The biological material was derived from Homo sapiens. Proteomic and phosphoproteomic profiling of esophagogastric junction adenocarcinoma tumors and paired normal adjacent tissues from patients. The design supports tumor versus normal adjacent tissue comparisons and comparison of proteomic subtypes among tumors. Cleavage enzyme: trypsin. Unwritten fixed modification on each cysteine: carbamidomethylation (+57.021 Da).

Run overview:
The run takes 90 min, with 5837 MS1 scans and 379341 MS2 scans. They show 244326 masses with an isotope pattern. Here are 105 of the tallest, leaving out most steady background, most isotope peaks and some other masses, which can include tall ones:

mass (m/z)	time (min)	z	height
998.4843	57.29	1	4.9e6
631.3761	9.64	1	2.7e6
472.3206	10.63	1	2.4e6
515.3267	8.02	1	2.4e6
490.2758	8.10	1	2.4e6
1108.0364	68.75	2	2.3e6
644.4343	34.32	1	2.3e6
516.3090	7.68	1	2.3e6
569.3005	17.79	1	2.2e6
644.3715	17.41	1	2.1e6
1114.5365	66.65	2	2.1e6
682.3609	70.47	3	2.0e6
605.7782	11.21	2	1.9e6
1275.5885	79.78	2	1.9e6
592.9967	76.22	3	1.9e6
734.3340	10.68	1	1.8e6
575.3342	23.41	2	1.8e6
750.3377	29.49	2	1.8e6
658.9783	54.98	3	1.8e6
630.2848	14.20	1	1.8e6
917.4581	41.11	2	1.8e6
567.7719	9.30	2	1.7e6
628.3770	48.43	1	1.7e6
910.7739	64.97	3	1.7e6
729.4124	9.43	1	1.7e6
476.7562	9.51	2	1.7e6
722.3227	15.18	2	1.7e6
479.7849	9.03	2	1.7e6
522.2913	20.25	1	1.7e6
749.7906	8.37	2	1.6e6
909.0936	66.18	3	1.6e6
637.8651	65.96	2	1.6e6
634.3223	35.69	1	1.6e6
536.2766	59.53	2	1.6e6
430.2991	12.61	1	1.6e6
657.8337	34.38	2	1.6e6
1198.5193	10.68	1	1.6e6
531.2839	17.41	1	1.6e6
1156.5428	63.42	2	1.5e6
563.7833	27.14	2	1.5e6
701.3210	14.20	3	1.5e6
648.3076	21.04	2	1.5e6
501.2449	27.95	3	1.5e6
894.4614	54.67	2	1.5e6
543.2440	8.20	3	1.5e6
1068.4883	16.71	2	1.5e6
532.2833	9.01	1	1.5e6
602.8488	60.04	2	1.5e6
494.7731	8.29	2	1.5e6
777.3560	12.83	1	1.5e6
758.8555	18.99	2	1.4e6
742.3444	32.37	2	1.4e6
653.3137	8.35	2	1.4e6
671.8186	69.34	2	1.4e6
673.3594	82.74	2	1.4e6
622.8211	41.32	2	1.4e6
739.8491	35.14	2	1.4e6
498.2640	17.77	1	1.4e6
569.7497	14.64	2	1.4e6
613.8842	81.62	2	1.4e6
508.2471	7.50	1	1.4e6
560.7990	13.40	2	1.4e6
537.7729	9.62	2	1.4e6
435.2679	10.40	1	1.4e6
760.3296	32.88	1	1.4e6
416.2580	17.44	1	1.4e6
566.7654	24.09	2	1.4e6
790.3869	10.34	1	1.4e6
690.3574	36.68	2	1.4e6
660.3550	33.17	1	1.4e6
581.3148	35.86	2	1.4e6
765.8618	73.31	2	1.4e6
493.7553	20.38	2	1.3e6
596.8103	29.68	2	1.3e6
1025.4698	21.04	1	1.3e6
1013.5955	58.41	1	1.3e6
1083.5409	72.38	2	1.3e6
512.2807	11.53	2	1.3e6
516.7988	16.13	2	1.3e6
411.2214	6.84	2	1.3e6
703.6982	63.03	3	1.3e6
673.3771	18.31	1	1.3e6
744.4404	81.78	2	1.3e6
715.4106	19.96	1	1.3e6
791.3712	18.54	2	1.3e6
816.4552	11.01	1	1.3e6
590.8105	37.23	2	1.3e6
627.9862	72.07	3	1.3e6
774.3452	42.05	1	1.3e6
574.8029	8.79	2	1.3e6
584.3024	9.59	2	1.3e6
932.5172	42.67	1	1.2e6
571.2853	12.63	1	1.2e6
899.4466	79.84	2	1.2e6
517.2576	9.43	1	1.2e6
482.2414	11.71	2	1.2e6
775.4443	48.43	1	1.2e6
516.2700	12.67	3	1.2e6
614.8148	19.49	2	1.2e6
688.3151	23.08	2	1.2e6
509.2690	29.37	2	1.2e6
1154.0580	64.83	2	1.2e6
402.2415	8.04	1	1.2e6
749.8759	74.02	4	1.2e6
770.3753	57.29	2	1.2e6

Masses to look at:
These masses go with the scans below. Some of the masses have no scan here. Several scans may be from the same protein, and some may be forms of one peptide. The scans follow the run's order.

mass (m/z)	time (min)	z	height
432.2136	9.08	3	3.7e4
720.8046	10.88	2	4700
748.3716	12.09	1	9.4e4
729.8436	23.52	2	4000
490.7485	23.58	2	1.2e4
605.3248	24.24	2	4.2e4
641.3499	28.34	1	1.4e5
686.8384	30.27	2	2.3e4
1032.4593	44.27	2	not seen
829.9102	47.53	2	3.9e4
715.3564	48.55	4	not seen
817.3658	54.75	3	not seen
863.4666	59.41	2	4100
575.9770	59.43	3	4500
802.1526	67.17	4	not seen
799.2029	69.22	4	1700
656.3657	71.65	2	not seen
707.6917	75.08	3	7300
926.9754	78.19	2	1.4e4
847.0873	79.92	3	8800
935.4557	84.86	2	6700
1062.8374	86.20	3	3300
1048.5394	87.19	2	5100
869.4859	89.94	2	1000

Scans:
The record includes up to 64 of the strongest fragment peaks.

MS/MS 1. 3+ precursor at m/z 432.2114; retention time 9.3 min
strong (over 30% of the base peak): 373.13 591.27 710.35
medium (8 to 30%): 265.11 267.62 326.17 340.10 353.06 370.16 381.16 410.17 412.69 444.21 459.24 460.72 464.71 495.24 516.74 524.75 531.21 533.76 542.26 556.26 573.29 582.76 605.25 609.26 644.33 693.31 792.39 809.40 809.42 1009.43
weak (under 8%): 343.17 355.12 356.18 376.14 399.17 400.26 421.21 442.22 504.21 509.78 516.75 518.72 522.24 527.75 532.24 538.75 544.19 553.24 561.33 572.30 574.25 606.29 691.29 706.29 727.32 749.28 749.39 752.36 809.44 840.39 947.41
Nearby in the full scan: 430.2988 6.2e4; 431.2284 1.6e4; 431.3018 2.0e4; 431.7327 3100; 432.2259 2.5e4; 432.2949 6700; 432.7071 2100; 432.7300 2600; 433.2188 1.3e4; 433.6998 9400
Labelled peaks: y3 = 459.24, y4 = 573.29, y5 = 710.35, y6 = 809.42, y8 2+ = 533.76, y8 3+ = 356.18, y9 2+ = 591.27, y3-NH3 = 442.22, y4-NH3 = 556.26, y5-NH3 = 693.31, y6-NH3 = 792.39, y7-NH3 2+ = 460.72, y8-H2O 2+ = 524.75, y9-NH3 2+ = 582.76, internal DEQ-H2O = 355.12, internal DEQ = 373.13
Suggested sequence: IDEQVHNHFR
Match probability: 0.99
Alternatives: none in contention

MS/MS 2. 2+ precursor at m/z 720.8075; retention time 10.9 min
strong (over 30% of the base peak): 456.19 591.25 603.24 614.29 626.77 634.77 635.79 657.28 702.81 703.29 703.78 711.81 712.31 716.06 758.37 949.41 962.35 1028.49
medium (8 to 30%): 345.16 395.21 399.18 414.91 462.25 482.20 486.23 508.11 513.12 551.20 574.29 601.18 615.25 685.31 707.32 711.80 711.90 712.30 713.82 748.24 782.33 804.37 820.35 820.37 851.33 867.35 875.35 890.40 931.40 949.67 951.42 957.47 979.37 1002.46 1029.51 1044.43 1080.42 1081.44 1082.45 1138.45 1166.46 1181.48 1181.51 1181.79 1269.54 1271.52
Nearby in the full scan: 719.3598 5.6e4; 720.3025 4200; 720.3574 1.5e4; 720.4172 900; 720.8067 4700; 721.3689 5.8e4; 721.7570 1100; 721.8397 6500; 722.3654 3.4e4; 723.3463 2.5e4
Labelled peaks: y7 = 820.37, y8 = 949.41, y10 = 1181.51, y10 2+ = 591.25, y11 2+ = 634.77, b9 = 979.37, y8-H2O = 931.40, b6-H2O = 603.24, b9-NH3 = 962.35, parent-H2O 2+ = 711.81, parent-NH3 2+ = 712.30
Suggested sequence: TASTMENDEESVK
Match probability: 0.90
Alternatives: none in contention

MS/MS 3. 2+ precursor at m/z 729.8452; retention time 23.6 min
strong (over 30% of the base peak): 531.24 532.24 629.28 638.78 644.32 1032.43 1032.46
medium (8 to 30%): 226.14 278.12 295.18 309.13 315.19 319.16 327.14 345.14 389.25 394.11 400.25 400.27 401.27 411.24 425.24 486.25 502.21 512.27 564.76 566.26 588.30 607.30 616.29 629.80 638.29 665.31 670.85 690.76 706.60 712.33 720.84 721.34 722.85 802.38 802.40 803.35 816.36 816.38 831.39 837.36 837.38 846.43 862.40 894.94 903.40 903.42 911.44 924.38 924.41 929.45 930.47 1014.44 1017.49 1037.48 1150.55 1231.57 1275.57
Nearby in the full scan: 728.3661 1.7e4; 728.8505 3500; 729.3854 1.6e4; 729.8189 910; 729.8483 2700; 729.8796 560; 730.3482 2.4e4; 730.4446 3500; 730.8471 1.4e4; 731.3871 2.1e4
Labelled peaks: y7 = 837.36, y8 = 924.41, y9 = 1037.48, y10 = 1150.55, y11 2+ = 644.32, b3 = 309.13, parent-H2O 2+ = 720.84, parent-NH3 2+ = 721.34
Suggested sequence: GNHIISGTCASWR
Match probability: 0.90
Alternatives: none in contention
Another precursor seems to contribute: LASGVEGSDIPDDGK, charge 2, m/z 730.35; its peaks: y5 = 531.24, y9 = 903.40, b10 = 929.45, y13 = 1275.57

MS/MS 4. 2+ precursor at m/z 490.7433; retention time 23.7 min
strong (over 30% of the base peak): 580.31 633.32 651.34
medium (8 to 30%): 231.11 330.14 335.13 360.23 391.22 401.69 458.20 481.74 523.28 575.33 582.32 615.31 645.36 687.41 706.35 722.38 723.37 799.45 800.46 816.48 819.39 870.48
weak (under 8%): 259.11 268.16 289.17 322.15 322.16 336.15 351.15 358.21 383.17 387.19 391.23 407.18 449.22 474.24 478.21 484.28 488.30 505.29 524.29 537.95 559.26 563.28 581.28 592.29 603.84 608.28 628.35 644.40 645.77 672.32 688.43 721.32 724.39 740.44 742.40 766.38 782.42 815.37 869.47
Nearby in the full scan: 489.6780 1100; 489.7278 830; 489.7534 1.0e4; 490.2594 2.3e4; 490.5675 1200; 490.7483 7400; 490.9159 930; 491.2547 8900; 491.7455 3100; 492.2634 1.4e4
Labelled peaks: y3 = 360.23, y4 = 523.28, y5 = 580.31, y6 = 651.34, y7 = 722.38, b2 = 259.11, b3 = 330.14, b5 = 458.20, y5-NH3 = 563.28, b4-H2O = 383.17, a2 = 231.11, parent-H2O 2+ = 481.74, internal GYN = 335.13
Suggested sequence: (-18.01)-EFAAGYNVK
Match probability: 0.70
Alternatives: none in contention

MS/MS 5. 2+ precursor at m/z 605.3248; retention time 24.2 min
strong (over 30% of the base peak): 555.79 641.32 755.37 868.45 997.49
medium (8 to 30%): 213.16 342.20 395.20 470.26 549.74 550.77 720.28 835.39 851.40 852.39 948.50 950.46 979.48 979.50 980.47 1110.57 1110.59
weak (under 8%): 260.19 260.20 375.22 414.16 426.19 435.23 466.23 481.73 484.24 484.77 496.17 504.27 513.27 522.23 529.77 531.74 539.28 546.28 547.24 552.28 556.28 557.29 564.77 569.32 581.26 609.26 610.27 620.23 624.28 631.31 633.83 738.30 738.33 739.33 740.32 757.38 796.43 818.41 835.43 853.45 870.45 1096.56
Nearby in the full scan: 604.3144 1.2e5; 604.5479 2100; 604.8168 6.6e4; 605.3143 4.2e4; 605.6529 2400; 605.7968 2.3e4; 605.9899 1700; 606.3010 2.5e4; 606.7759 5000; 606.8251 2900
Labelled peaks: y2 = 260.20, y8 = 868.45, y9 = 997.49, y10 = 1096.56, b2 = 213.16, b3 = 342.20, b9 = 950.46, y9-H2O = 979.48, y9-NH3 = 980.47
Suggested sequence: LVEAAEEAHLK
Match probability: 0.90
Alternatives: none in contention

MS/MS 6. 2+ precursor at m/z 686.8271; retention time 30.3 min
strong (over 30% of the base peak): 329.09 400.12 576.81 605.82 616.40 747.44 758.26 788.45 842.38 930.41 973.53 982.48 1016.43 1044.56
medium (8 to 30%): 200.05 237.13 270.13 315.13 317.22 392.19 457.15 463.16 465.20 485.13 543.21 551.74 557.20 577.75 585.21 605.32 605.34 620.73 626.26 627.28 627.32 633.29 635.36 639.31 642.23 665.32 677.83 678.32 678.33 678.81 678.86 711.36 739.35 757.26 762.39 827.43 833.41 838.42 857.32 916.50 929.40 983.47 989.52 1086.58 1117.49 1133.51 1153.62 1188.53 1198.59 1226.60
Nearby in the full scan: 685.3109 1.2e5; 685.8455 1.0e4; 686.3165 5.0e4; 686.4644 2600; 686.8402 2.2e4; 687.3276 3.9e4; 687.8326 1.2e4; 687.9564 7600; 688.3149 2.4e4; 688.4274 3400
Labelled peaks: y5 = 627.28, y8 = 842.38, y9 = 929.40, y9 2+ = 465.20, y10 = 1016.43, y11 = 1117.49, y12 = 1188.53, b10 = 833.41, parent-NH3 2+ = 678.32
Suggested sequence: ALATSSGSASFDMK
Match probability: 0.85
Alternatives: none in contention

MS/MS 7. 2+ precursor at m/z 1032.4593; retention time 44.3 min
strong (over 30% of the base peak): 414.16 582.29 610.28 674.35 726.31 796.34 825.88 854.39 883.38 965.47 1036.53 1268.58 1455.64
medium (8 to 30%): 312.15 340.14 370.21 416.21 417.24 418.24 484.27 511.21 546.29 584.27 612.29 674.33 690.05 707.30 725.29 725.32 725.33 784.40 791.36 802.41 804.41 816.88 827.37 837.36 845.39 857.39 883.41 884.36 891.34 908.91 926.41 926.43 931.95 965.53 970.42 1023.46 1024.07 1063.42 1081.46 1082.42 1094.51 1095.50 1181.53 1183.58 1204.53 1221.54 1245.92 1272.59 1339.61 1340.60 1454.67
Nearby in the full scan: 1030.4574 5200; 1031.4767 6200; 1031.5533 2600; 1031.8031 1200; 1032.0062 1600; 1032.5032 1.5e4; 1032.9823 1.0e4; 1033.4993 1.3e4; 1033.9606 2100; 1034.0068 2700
Labelled peaks: y3 = 417.24, y4 = 546.29, y5 = 674.35, y6 = 802.41, y7 = 965.47, y8 = 1094.51, y9 = 1181.53, y10 = 1268.58, y11 = 1339.61, y12 = 1454.67, y14 2+ = 825.88, y15 2+ = 854.39, y17 2+ = 926.43, b5 = 414.16, b6 = 511.21, b7 = 610.28, b8 = 725.32, b9 = 796.34, b10 = 883.38, b11 = 970.42, y6-H2O = 784.40, y14-H2O 2+ = 816.88, y15-H2O 2+ = 845.39, b8-H2O = 707.30, b12-H2O = 1081.46, b12-NH3 = 1082.42, a7 = 582.29, parent-H2O 2+ = 1023.46, internal PVD = 312.15
Suggested sequence: (-17.03)-QTSGGPVDASSEYQQELER
Match probability: 0.99
Alternatives: none in contention

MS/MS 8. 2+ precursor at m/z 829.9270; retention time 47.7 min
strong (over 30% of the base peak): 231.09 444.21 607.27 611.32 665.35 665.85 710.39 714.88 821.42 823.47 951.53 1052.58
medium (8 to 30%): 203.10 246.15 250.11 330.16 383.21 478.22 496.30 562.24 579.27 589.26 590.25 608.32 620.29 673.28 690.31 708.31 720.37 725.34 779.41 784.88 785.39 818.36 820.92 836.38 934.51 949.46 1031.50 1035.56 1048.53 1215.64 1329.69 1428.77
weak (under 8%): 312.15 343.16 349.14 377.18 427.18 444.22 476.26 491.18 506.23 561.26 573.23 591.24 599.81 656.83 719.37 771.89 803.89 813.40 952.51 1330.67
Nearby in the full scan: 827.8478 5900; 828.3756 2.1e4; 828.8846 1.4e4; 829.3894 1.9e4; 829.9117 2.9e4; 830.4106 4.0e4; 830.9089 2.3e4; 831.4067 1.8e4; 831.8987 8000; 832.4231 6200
Labelled peaks: y2 = 246.15, y3 = 383.21, y4 = 496.30, y5 = 611.32, y6 = 710.39, y7 = 823.47, y8 = 951.53, y8 2+ = 476.26, y9 = 1052.58, y10 = 1215.64, y10 2+ = 608.32, y11 = 1329.69, y11 2+ = 665.35, y12 = 1428.77, y12 2+ = 714.88, y13 2+ = 779.41, b2 = 231.09, b3 = 330.16, b4 = 444.21, b5 = 607.27, b6 = 708.31, b7 = 836.38, b8 = 949.46, b9 = 1048.53, y8-NH3 = 934.51, y9-NH3 = 1035.56, y10-NH3 2+ = 599.81, y11-NH3 2+ = 656.83, b3-H2O = 312.15, b4-NH3 = 427.18, b5-H2O = 589.26, b5-NH3 = 590.25, b6-H2O = 690.31, b7-H2O = 818.36, b9-NH3 = 1031.50, a2 = 203.10, a5 = 579.27, parent-H2O 2+ = 820.92, parent-NH3 2+ = 821.42, internal EVN = 343.16, internal VNY = 377.18, internal VNYT = 478.22, y11 2+ 13C = 665.85
Suggested sequence: TEVNYTQLVDLHAR
Match probability: 0.99
Alternatives: none in contention

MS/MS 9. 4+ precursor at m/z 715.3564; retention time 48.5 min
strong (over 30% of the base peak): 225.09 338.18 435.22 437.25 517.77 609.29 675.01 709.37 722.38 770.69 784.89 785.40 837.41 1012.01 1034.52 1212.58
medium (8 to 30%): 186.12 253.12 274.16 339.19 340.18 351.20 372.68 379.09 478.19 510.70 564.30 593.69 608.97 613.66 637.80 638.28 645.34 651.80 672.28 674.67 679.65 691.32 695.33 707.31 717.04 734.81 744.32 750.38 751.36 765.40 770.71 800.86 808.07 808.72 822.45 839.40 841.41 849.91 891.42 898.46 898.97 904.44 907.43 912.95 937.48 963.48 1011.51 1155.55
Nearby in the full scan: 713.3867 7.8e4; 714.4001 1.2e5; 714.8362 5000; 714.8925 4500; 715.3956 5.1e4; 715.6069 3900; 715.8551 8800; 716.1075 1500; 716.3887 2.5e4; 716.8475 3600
Labelled peaks: y6 = 709.37, y7 = 822.45, y8 = 937.48, y9 = 1034.52, y9 2+ = 517.77, y14 2+ = 784.89, y16 2+ = 898.46, y18 2+ = 1011.51, y18 3+ = 674.67, y20 3+ = 751.36, y22 3+ = 808.07, b2 = 225.09, b3 = 338.18, b4 = 437.25, b7 = 722.38, b8 = 837.41, b17 2+ = 912.95, b17 3+ = 608.97, b19 3+ = 679.65, b17-NH3 2+ = 904.44, internal GK = 186.12, y14 2+ 13C = 785.40, y18 2+ 13C = 1012.01
Suggested sequence: SHIVLGDDPEVQHGKPDPDIFLACAK
Match probability: 0.90
Alternatives: none in contention

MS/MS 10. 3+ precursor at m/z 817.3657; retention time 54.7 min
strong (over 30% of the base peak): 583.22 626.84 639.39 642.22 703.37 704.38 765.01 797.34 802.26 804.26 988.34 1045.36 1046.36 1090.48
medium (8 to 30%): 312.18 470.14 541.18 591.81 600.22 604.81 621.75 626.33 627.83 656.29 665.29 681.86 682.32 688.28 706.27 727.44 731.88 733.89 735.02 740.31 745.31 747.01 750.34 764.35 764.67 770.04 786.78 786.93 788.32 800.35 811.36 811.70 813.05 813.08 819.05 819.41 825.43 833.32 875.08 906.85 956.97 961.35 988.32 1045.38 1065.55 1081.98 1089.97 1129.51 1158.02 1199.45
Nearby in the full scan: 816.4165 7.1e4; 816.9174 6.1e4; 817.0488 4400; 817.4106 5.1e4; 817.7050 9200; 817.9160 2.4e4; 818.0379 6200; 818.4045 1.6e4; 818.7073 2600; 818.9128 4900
Labelled peaks: y2 = 312.18, y5 = 639.39, y11 2+ = 626.33, y13 2+ = 703.37, y14 2+ = 731.88, b4 = 470.14, b5 = 541.18, b6 = 642.22, b7 = 802.26, b8 = 988.34, b9 = 1045.36, b11 = 1199.45, b11 2+ = 600.22, b16-H2O 2+ = 833.32, b21-H2O 2+ = 1129.51, parent-H2O 3+ = 811.36, parent-NH3 3+ = 811.70, b9 13C = 1046.36
Suggested sequence: HGCDATCWGPGPGGCLQTLLHR
Match probability: 0.90
Alternatives: none in contention

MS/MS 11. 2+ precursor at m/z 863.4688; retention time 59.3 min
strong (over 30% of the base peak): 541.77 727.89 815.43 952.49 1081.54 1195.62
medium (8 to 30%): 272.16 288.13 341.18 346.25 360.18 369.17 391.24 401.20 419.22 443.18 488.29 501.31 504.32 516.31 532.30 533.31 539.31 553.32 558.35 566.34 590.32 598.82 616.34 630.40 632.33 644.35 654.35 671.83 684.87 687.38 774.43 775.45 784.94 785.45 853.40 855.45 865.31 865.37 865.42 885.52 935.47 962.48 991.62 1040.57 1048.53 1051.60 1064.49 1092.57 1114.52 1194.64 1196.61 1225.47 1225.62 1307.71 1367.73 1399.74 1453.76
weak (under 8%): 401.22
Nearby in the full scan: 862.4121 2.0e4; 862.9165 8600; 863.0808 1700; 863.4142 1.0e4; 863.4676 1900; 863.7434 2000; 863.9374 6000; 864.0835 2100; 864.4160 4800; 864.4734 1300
Labelled peaks: y4 = 501.31, y5 = 616.34, y6 = 687.38, y7 = 815.43, y8 = 952.49, y9 = 1081.54, y10 = 1194.64, y11 = 1307.71, y11 2+ = 654.35, y12 2+ = 727.89, b3 = 272.16, b4 = 419.22, b5 = 532.30, b7 = 774.43, b11 = 1225.62, y8-NH3 = 935.47, y9-NH3 = 1064.49, b4-H2O = 401.22, b10-H2O = 1092.57, a4 = 391.24, a5 = 504.32
Suggested sequence: SALFLLEHQADINVR
Match probability: 0.99
Alternatives: none in contention

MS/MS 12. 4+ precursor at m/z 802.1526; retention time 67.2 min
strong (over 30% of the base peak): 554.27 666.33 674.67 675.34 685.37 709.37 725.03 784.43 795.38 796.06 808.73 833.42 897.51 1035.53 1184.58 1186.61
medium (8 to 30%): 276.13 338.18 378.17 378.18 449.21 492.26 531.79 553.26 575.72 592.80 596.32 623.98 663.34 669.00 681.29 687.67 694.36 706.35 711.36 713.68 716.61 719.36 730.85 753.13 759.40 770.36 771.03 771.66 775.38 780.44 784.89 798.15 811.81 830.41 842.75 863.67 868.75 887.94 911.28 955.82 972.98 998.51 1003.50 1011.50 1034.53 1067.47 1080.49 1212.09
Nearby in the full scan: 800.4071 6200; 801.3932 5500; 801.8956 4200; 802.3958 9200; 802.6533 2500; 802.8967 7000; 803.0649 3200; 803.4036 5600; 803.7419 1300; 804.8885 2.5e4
Relative to scan 9, this peptide measures about 347.18 Da heavier. The peaks in common include scan 9's y6, y9, y14 2+, y18 2+ and y18 3+. Moved by the same mass, divided by the ion's charge: that scan's b3 to 685.37 (b6 here), b4 to 784.43 (b7 here), b8 to 1184.58 (b11 here), b19 3+ to 795.38 (b22 3+ here).
Labelled peaks: y3 = 378.18, y4 = 449.21, y6 = 709.37, y9 = 1034.53, y14 2+ = 784.89, y18 2+ = 1011.50, y18 3+ = 674.67, y21 3+ = 770.36, b6 = 685.37, b7 = 784.43, b8 = 897.51, b11 = 1184.58, b11 2+ = 592.80, b16 2+ = 887.94, b22 3+ = 795.38, b5-H2O = 554.27, internal SHI = 338.18
Suggested sequence: SLFSHIVLGDDPEVQHGKPDPDIFLACAK
Match probability: 0.90
Alternatives: none in contention

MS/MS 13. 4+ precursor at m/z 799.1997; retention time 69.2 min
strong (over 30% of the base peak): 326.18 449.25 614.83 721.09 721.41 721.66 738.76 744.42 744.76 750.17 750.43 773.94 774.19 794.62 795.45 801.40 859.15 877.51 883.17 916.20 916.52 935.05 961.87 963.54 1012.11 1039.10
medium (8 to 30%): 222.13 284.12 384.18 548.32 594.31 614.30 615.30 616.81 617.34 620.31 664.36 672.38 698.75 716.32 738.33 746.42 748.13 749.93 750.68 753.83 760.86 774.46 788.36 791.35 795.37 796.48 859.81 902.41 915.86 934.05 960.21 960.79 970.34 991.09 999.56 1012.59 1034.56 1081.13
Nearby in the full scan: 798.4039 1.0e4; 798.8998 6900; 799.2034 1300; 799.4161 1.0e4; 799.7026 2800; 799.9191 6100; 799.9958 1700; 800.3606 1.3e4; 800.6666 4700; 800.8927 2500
Labelled peaks: y8 = 963.54, y10 2+ = 594.31, y15 2+ = 877.51, y16 2+ = 934.05, y18 2+ = 1012.11, y23 3+ = 859.15, y25 3+ = 915.86, y26 4+ = 721.41, y28 4+ = 773.94, b4 = 449.25, b5 = 548.32, b10 = 1034.56, b12 2+ = 614.83, b13 2+ = 664.36, b20 3+ = 698.75, b21 3+ = 744.42, b20-NH3 2+ = 1039.10, y26 4+ 13C = 721.66, y28 4+ 13C = 774.19, y25 3+ 13C = 916.20
Suggested sequence: TPIHVAISSQHGVIIQLLVSHPDIHLNVR
Match probability: 0.90
Alternatives: none in contention

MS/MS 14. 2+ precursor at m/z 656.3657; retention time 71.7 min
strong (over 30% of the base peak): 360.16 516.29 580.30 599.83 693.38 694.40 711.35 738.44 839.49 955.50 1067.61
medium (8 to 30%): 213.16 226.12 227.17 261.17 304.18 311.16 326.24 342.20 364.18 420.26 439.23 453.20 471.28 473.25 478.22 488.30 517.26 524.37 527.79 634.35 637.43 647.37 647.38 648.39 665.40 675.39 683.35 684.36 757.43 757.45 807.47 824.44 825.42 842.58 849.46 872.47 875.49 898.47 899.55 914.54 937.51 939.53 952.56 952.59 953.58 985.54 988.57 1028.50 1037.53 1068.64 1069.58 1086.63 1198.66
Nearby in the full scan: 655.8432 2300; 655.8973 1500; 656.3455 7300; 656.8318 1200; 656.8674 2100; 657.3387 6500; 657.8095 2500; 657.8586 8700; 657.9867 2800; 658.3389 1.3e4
Labelled peaks: y4 = 488.30, y6 = 738.44, y7 = 839.49, y7 2+ = 420.26, y8 = 952.59, y9 = 1067.61, y10 = 1198.66, y10 2+ = 599.83, b3 = 360.16, b6 = 711.35, b7 = 824.44, b8 = 937.51, y4-NH3 = 471.28, parent-H2O 2+ = 647.37
Suggested sequence: LMDLTHLILDK
Match probability: 0.99
Alternatives: none in contention

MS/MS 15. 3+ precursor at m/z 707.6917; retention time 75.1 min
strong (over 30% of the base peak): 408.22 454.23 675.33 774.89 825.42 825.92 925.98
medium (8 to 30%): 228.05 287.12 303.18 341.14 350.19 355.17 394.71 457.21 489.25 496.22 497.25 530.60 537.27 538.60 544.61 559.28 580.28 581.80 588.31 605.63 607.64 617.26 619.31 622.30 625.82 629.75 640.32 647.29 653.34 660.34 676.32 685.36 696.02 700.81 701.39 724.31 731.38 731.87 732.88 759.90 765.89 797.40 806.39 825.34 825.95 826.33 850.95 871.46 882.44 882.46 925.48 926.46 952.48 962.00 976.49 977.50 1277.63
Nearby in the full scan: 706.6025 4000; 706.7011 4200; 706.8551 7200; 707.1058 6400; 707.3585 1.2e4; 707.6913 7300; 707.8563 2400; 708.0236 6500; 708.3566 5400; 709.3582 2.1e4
Labelled peaks: y2 = 287.12, y4 = 497.25, y8 = 976.49, y10 2+ = 581.80, y11 = 1277.63, y13 2+ = 731.38, y14 2+ = 774.89, y15 2+ = 825.42, y17 2+ = 925.48, y6-NH3 2+ = 355.17, y14-H2O 2+ = 765.89, y18-NH3 2+ = 952.48, b5-H2O = 454.23, b19-H2O 2+ = 977.50
Suggested sequence: EAASLTSLADSVHLQTPLHM
Match probability: 0.90
Alternatives: none in contention

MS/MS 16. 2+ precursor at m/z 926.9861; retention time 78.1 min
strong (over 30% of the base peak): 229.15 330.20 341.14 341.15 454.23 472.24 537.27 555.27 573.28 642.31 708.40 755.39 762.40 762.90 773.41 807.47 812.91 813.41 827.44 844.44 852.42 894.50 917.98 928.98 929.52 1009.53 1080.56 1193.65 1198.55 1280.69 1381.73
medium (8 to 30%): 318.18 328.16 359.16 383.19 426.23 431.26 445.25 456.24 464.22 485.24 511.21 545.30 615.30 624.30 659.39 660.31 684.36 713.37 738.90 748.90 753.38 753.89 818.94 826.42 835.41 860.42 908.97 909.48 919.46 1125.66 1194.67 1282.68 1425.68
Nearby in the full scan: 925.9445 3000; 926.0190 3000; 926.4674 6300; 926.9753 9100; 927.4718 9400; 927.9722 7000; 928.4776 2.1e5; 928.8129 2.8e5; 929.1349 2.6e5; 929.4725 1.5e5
Relative to scan 15, this peptide measures about 268.10 Da lighter. Moved by the same mass: that scan's y4 to 229.15 (y2 here), y8 to 708.40 (y6 here), y11 to 1009.53 (y9 here).
Labelled peaks: y2 = 229.15, y3 = 330.20, y6 = 708.40, y7 = 807.47, y8 = 894.50, y9 = 1009.53, y10 = 1080.56, y11 = 1193.65, y12 = 1280.69, y13 = 1381.73, b4 = 359.16, b5 = 472.24, b6 = 573.28, b7 = 660.31, b8 = 773.41, b9 = 844.44, b15 2+ = 762.40, b16 2+ = 812.91, y14-H2O 2+ = 738.90, b4-H2O = 341.15, b5-H2O = 454.23, b6-H2O = 555.27, b7-H2O = 642.31, b8-H2O = 755.39, b9-H2O = 826.42, b15-H2O 2+ = 753.38, b15-NH3 2+ = 753.89, b17-H2O 2+ = 852.42, parent-H2O 2+ = 917.98, b15 2+ 13C = 762.90, b16 2+ 13C = 813.41
Suggested sequence: EAASLTSLADSVHLQTPL
Match probability: 0.99
Alternatives: none in contention

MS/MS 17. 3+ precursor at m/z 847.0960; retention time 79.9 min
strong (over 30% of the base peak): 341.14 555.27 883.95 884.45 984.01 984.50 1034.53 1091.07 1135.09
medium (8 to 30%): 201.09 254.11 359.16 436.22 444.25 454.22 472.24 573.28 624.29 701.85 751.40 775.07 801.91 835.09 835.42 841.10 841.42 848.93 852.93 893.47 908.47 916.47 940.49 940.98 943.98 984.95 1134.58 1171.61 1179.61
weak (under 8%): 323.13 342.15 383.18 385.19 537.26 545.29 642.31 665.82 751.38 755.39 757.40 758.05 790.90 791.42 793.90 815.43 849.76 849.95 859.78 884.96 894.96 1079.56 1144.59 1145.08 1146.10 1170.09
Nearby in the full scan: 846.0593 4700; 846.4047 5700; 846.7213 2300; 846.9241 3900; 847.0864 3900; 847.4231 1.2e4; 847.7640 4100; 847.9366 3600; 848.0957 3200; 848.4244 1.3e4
Relative to scan 15, this peptide measures about 418.21 Da heavier. Moved by the same mass, divided by the ion's charge: that scan's y13 2+ to 940.49 (y17 2+ here), y14 2+ to 984.01 (y18 2+ here), y15 2+ to 1034.53 (y19 2+ here), y17 2+ to 1134.58 (y21 2+ here).
Labelled peaks: y10 = 1144.59, y16 2+ = 883.95, y17 2+ = 940.49, y18 2+ = 984.01, y19 2+ = 1034.53, y20 2+ = 1091.07, y21 2+ = 1134.58, y22 2+ = 1170.09, b2 = 201.09, b4 = 359.16, b5 = 472.24, b6 = 573.28, b23 2+ = 1179.61, b3-H2O = 254.11, b4-H2O = 341.14, b5-H2O = 454.22, b6-H2O = 555.27, b7-H2O = 642.31, b8-H2O = 755.39, b17-NH3 2+ = 852.93, b22-H2O 2+ = 1135.09, a5 = 444.25, a6 = 545.29, parent-H2O 3+ = 841.10, parent-NH3 3+ = 841.42, y16 2+ 13C = 884.45, y17 2+ 13C = 940.98, y18 2+ 13C = 984.50
Suggested sequence: EAASLTSLADSVHLQTPLHMAIAY
Match probability: 0.90
Alternatives: none in contention

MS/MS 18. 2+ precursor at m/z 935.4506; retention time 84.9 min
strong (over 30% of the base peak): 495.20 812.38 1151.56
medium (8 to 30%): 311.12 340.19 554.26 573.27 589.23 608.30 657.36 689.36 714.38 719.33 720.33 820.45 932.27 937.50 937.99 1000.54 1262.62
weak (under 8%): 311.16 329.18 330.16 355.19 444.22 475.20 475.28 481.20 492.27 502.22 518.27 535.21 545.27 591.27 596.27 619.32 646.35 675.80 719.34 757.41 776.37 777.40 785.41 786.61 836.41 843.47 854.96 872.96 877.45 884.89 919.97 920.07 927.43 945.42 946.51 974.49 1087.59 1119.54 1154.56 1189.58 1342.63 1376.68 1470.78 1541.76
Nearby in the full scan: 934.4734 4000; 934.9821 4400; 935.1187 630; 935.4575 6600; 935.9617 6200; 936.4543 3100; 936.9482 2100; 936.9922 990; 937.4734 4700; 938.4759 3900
Labelled peaks: y2 = 311.12, y4 = 495.20, y5 = 608.30, y7 = 812.38, y10 = 1151.56, b3 = 329.18, b4 = 444.22, b5 = 591.27, b6 = 719.34, b8 = 945.42, b11 = 1262.62, b3-H2O = 311.16, b5-H2O = 573.27, b8-H2O = 927.43, b14-H2O = 1541.76, internal PEL = 340.19, internal GLPS = 355.19, internal PELFGL = 657.36
Suggested sequence: SLQDFQPELFGLPSYE
Match probability: 0.99
Alternatives: none in contention

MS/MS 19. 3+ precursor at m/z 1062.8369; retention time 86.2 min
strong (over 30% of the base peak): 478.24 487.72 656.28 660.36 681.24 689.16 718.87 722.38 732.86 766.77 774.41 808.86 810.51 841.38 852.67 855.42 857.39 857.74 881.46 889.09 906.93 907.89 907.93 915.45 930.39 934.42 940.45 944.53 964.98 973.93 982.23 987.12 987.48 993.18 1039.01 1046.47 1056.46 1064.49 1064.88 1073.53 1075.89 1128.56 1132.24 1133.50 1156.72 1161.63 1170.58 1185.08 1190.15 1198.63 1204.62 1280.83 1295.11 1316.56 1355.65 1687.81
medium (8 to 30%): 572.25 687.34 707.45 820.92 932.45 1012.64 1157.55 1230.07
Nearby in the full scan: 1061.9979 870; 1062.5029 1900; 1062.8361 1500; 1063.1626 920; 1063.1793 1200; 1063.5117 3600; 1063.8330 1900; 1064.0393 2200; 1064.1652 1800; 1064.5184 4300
Labelled peaks: y11 = 1133.50, y16 = 1687.81, b17 2+ = 906.93, b26 2+ = 1355.65, y22-NH3 2+ = 1157.55, b16-H2O 2+ = 841.38
Suggested sequence: KHSADVMSEMAQIAEALLQAGAN(+0.98)PNMQDSK
Match probability: 0.15
Alternatives: KHSADVMSEMAQIAEALLQAGANPN(+0.98)MQDSK - 0.10; KHSADVMSEMAQIAEALLQAGANPNMQDSK picked at isotope +1 - 0.05
The extra dalton could be deamidation or an isotope peak.

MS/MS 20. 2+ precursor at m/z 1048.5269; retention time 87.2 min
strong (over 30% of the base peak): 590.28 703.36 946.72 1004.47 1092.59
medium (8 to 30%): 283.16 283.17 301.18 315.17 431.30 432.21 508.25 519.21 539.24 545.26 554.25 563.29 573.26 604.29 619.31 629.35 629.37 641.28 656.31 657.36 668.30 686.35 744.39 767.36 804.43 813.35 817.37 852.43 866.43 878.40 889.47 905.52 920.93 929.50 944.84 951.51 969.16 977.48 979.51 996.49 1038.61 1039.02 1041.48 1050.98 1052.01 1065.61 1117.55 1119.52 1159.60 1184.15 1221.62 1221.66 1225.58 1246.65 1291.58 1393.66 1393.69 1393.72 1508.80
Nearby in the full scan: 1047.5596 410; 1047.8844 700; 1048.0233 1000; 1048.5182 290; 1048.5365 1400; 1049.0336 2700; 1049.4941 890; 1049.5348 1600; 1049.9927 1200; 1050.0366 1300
Labelled peaks: y6 = 629.37, y7 = 744.39, y9 = 1004.47, y10 = 1117.55, y12 = 1393.69, b5 = 590.28, b6 = 703.36, b7 = 866.43, b8 = 979.51, b9 = 1092.59, b10 = 1221.62, a8 = 951.51
Suggested sequence: EDVVFLYLIEMDSQLPGK
Match probability: 0.85
Alternatives: none in contention

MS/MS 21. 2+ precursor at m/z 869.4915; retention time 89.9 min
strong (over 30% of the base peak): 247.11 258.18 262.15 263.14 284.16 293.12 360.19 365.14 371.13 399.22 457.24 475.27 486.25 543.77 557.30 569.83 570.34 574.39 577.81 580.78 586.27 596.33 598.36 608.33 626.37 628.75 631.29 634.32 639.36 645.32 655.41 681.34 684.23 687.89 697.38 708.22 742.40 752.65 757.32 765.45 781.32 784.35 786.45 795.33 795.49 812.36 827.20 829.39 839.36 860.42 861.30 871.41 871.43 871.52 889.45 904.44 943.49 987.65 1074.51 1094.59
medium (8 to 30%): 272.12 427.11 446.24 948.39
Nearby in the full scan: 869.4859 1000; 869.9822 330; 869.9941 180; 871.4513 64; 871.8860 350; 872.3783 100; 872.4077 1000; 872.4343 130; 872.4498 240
Labelled peaks: y2 = 247.11, y3 = 360.19, b7 = 697.38
Suggested sequence: ALEAAQIIIDVLQLPM
Match probability: 0.35
Alternatives: none in contention

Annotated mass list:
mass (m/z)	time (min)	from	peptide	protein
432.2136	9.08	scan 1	IDEQVHNHFR	TBC1D22B
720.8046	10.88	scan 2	TASTMENDEESVK	SLC25A36
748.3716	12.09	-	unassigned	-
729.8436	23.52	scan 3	GNHIISGTCASWR	TXNIP
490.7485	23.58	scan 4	(-18.01)-EFAAGYNVK (uncertain)	GPX4, if the peptide is right
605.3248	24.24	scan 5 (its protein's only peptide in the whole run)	LVEAAEEAHLK	CACNA2D3 (rests on one peptide)
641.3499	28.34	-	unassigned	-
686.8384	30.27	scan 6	ALATSSGSASFDMK	PUDP
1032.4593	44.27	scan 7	(-17.03)-QTSGGPVDASSEYQQELER	ATP5PF
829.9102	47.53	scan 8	TEVNYTQLVDLHAR	GPX4
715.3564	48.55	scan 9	SHIVLGDDPEVQHGKPDPDIFLACAK	PUDP
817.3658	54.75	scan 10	HGCDATCWGPGPGGCLQTLLHR	ANKFY1
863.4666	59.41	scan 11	SALFLLEHQADINVR	ANKFY1
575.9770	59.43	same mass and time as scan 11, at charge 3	SALFLLEHQADINVR	ANKFY1
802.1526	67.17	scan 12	SLFSHIVLGDDPEVQHGKPDPDIFLACAK	PUDP
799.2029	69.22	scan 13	TPIHVAISSQHGVIIQLLVSHPDIHLNVR	ANKFY1
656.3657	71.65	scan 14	LMDLTHLILDK	NGDN
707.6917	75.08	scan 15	EAASLTSLADSVHLQTPLHM	ANKFY1
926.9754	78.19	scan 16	EAASLTSLADSVHLQTPL	ANKFY1
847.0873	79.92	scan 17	EAASLTSLADSVHLQTPLHMAIAY	ANKFY1
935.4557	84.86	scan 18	SLQDFQPELFGLPSYE	PUDP
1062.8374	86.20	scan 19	KHSADVMSEMAQIAEALLQAGAN(+0.98)PNMQDSK (only a guess)	ANKFY1, if the peptide is right
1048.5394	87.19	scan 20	EDVVFLYLIEMDSQLPGK	ANKFY1
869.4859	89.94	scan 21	ALEAAQIIIDVLQLPM (only a guess)	PUDP, if the peptide is right

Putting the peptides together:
- Scans 6, 9, 12 and 18: 4 peptides of Pseudouridine-5'-phosphatase (PUDP, Q08623). These scans cover residues 110-123, 132-160 and 213-228 of its 228 residues. Scan 21 may belong here too.
- Scans 10, 11, 13, 15, 16, 17 and 20: 7 peptides of Rabankyrin-5 (ANKFY1, Q9P2R3). These scans cover residues 231-248, 530-553, 637-651, 710-731 and 805-833 of its 1169 residues. Scan 19 may belong here too.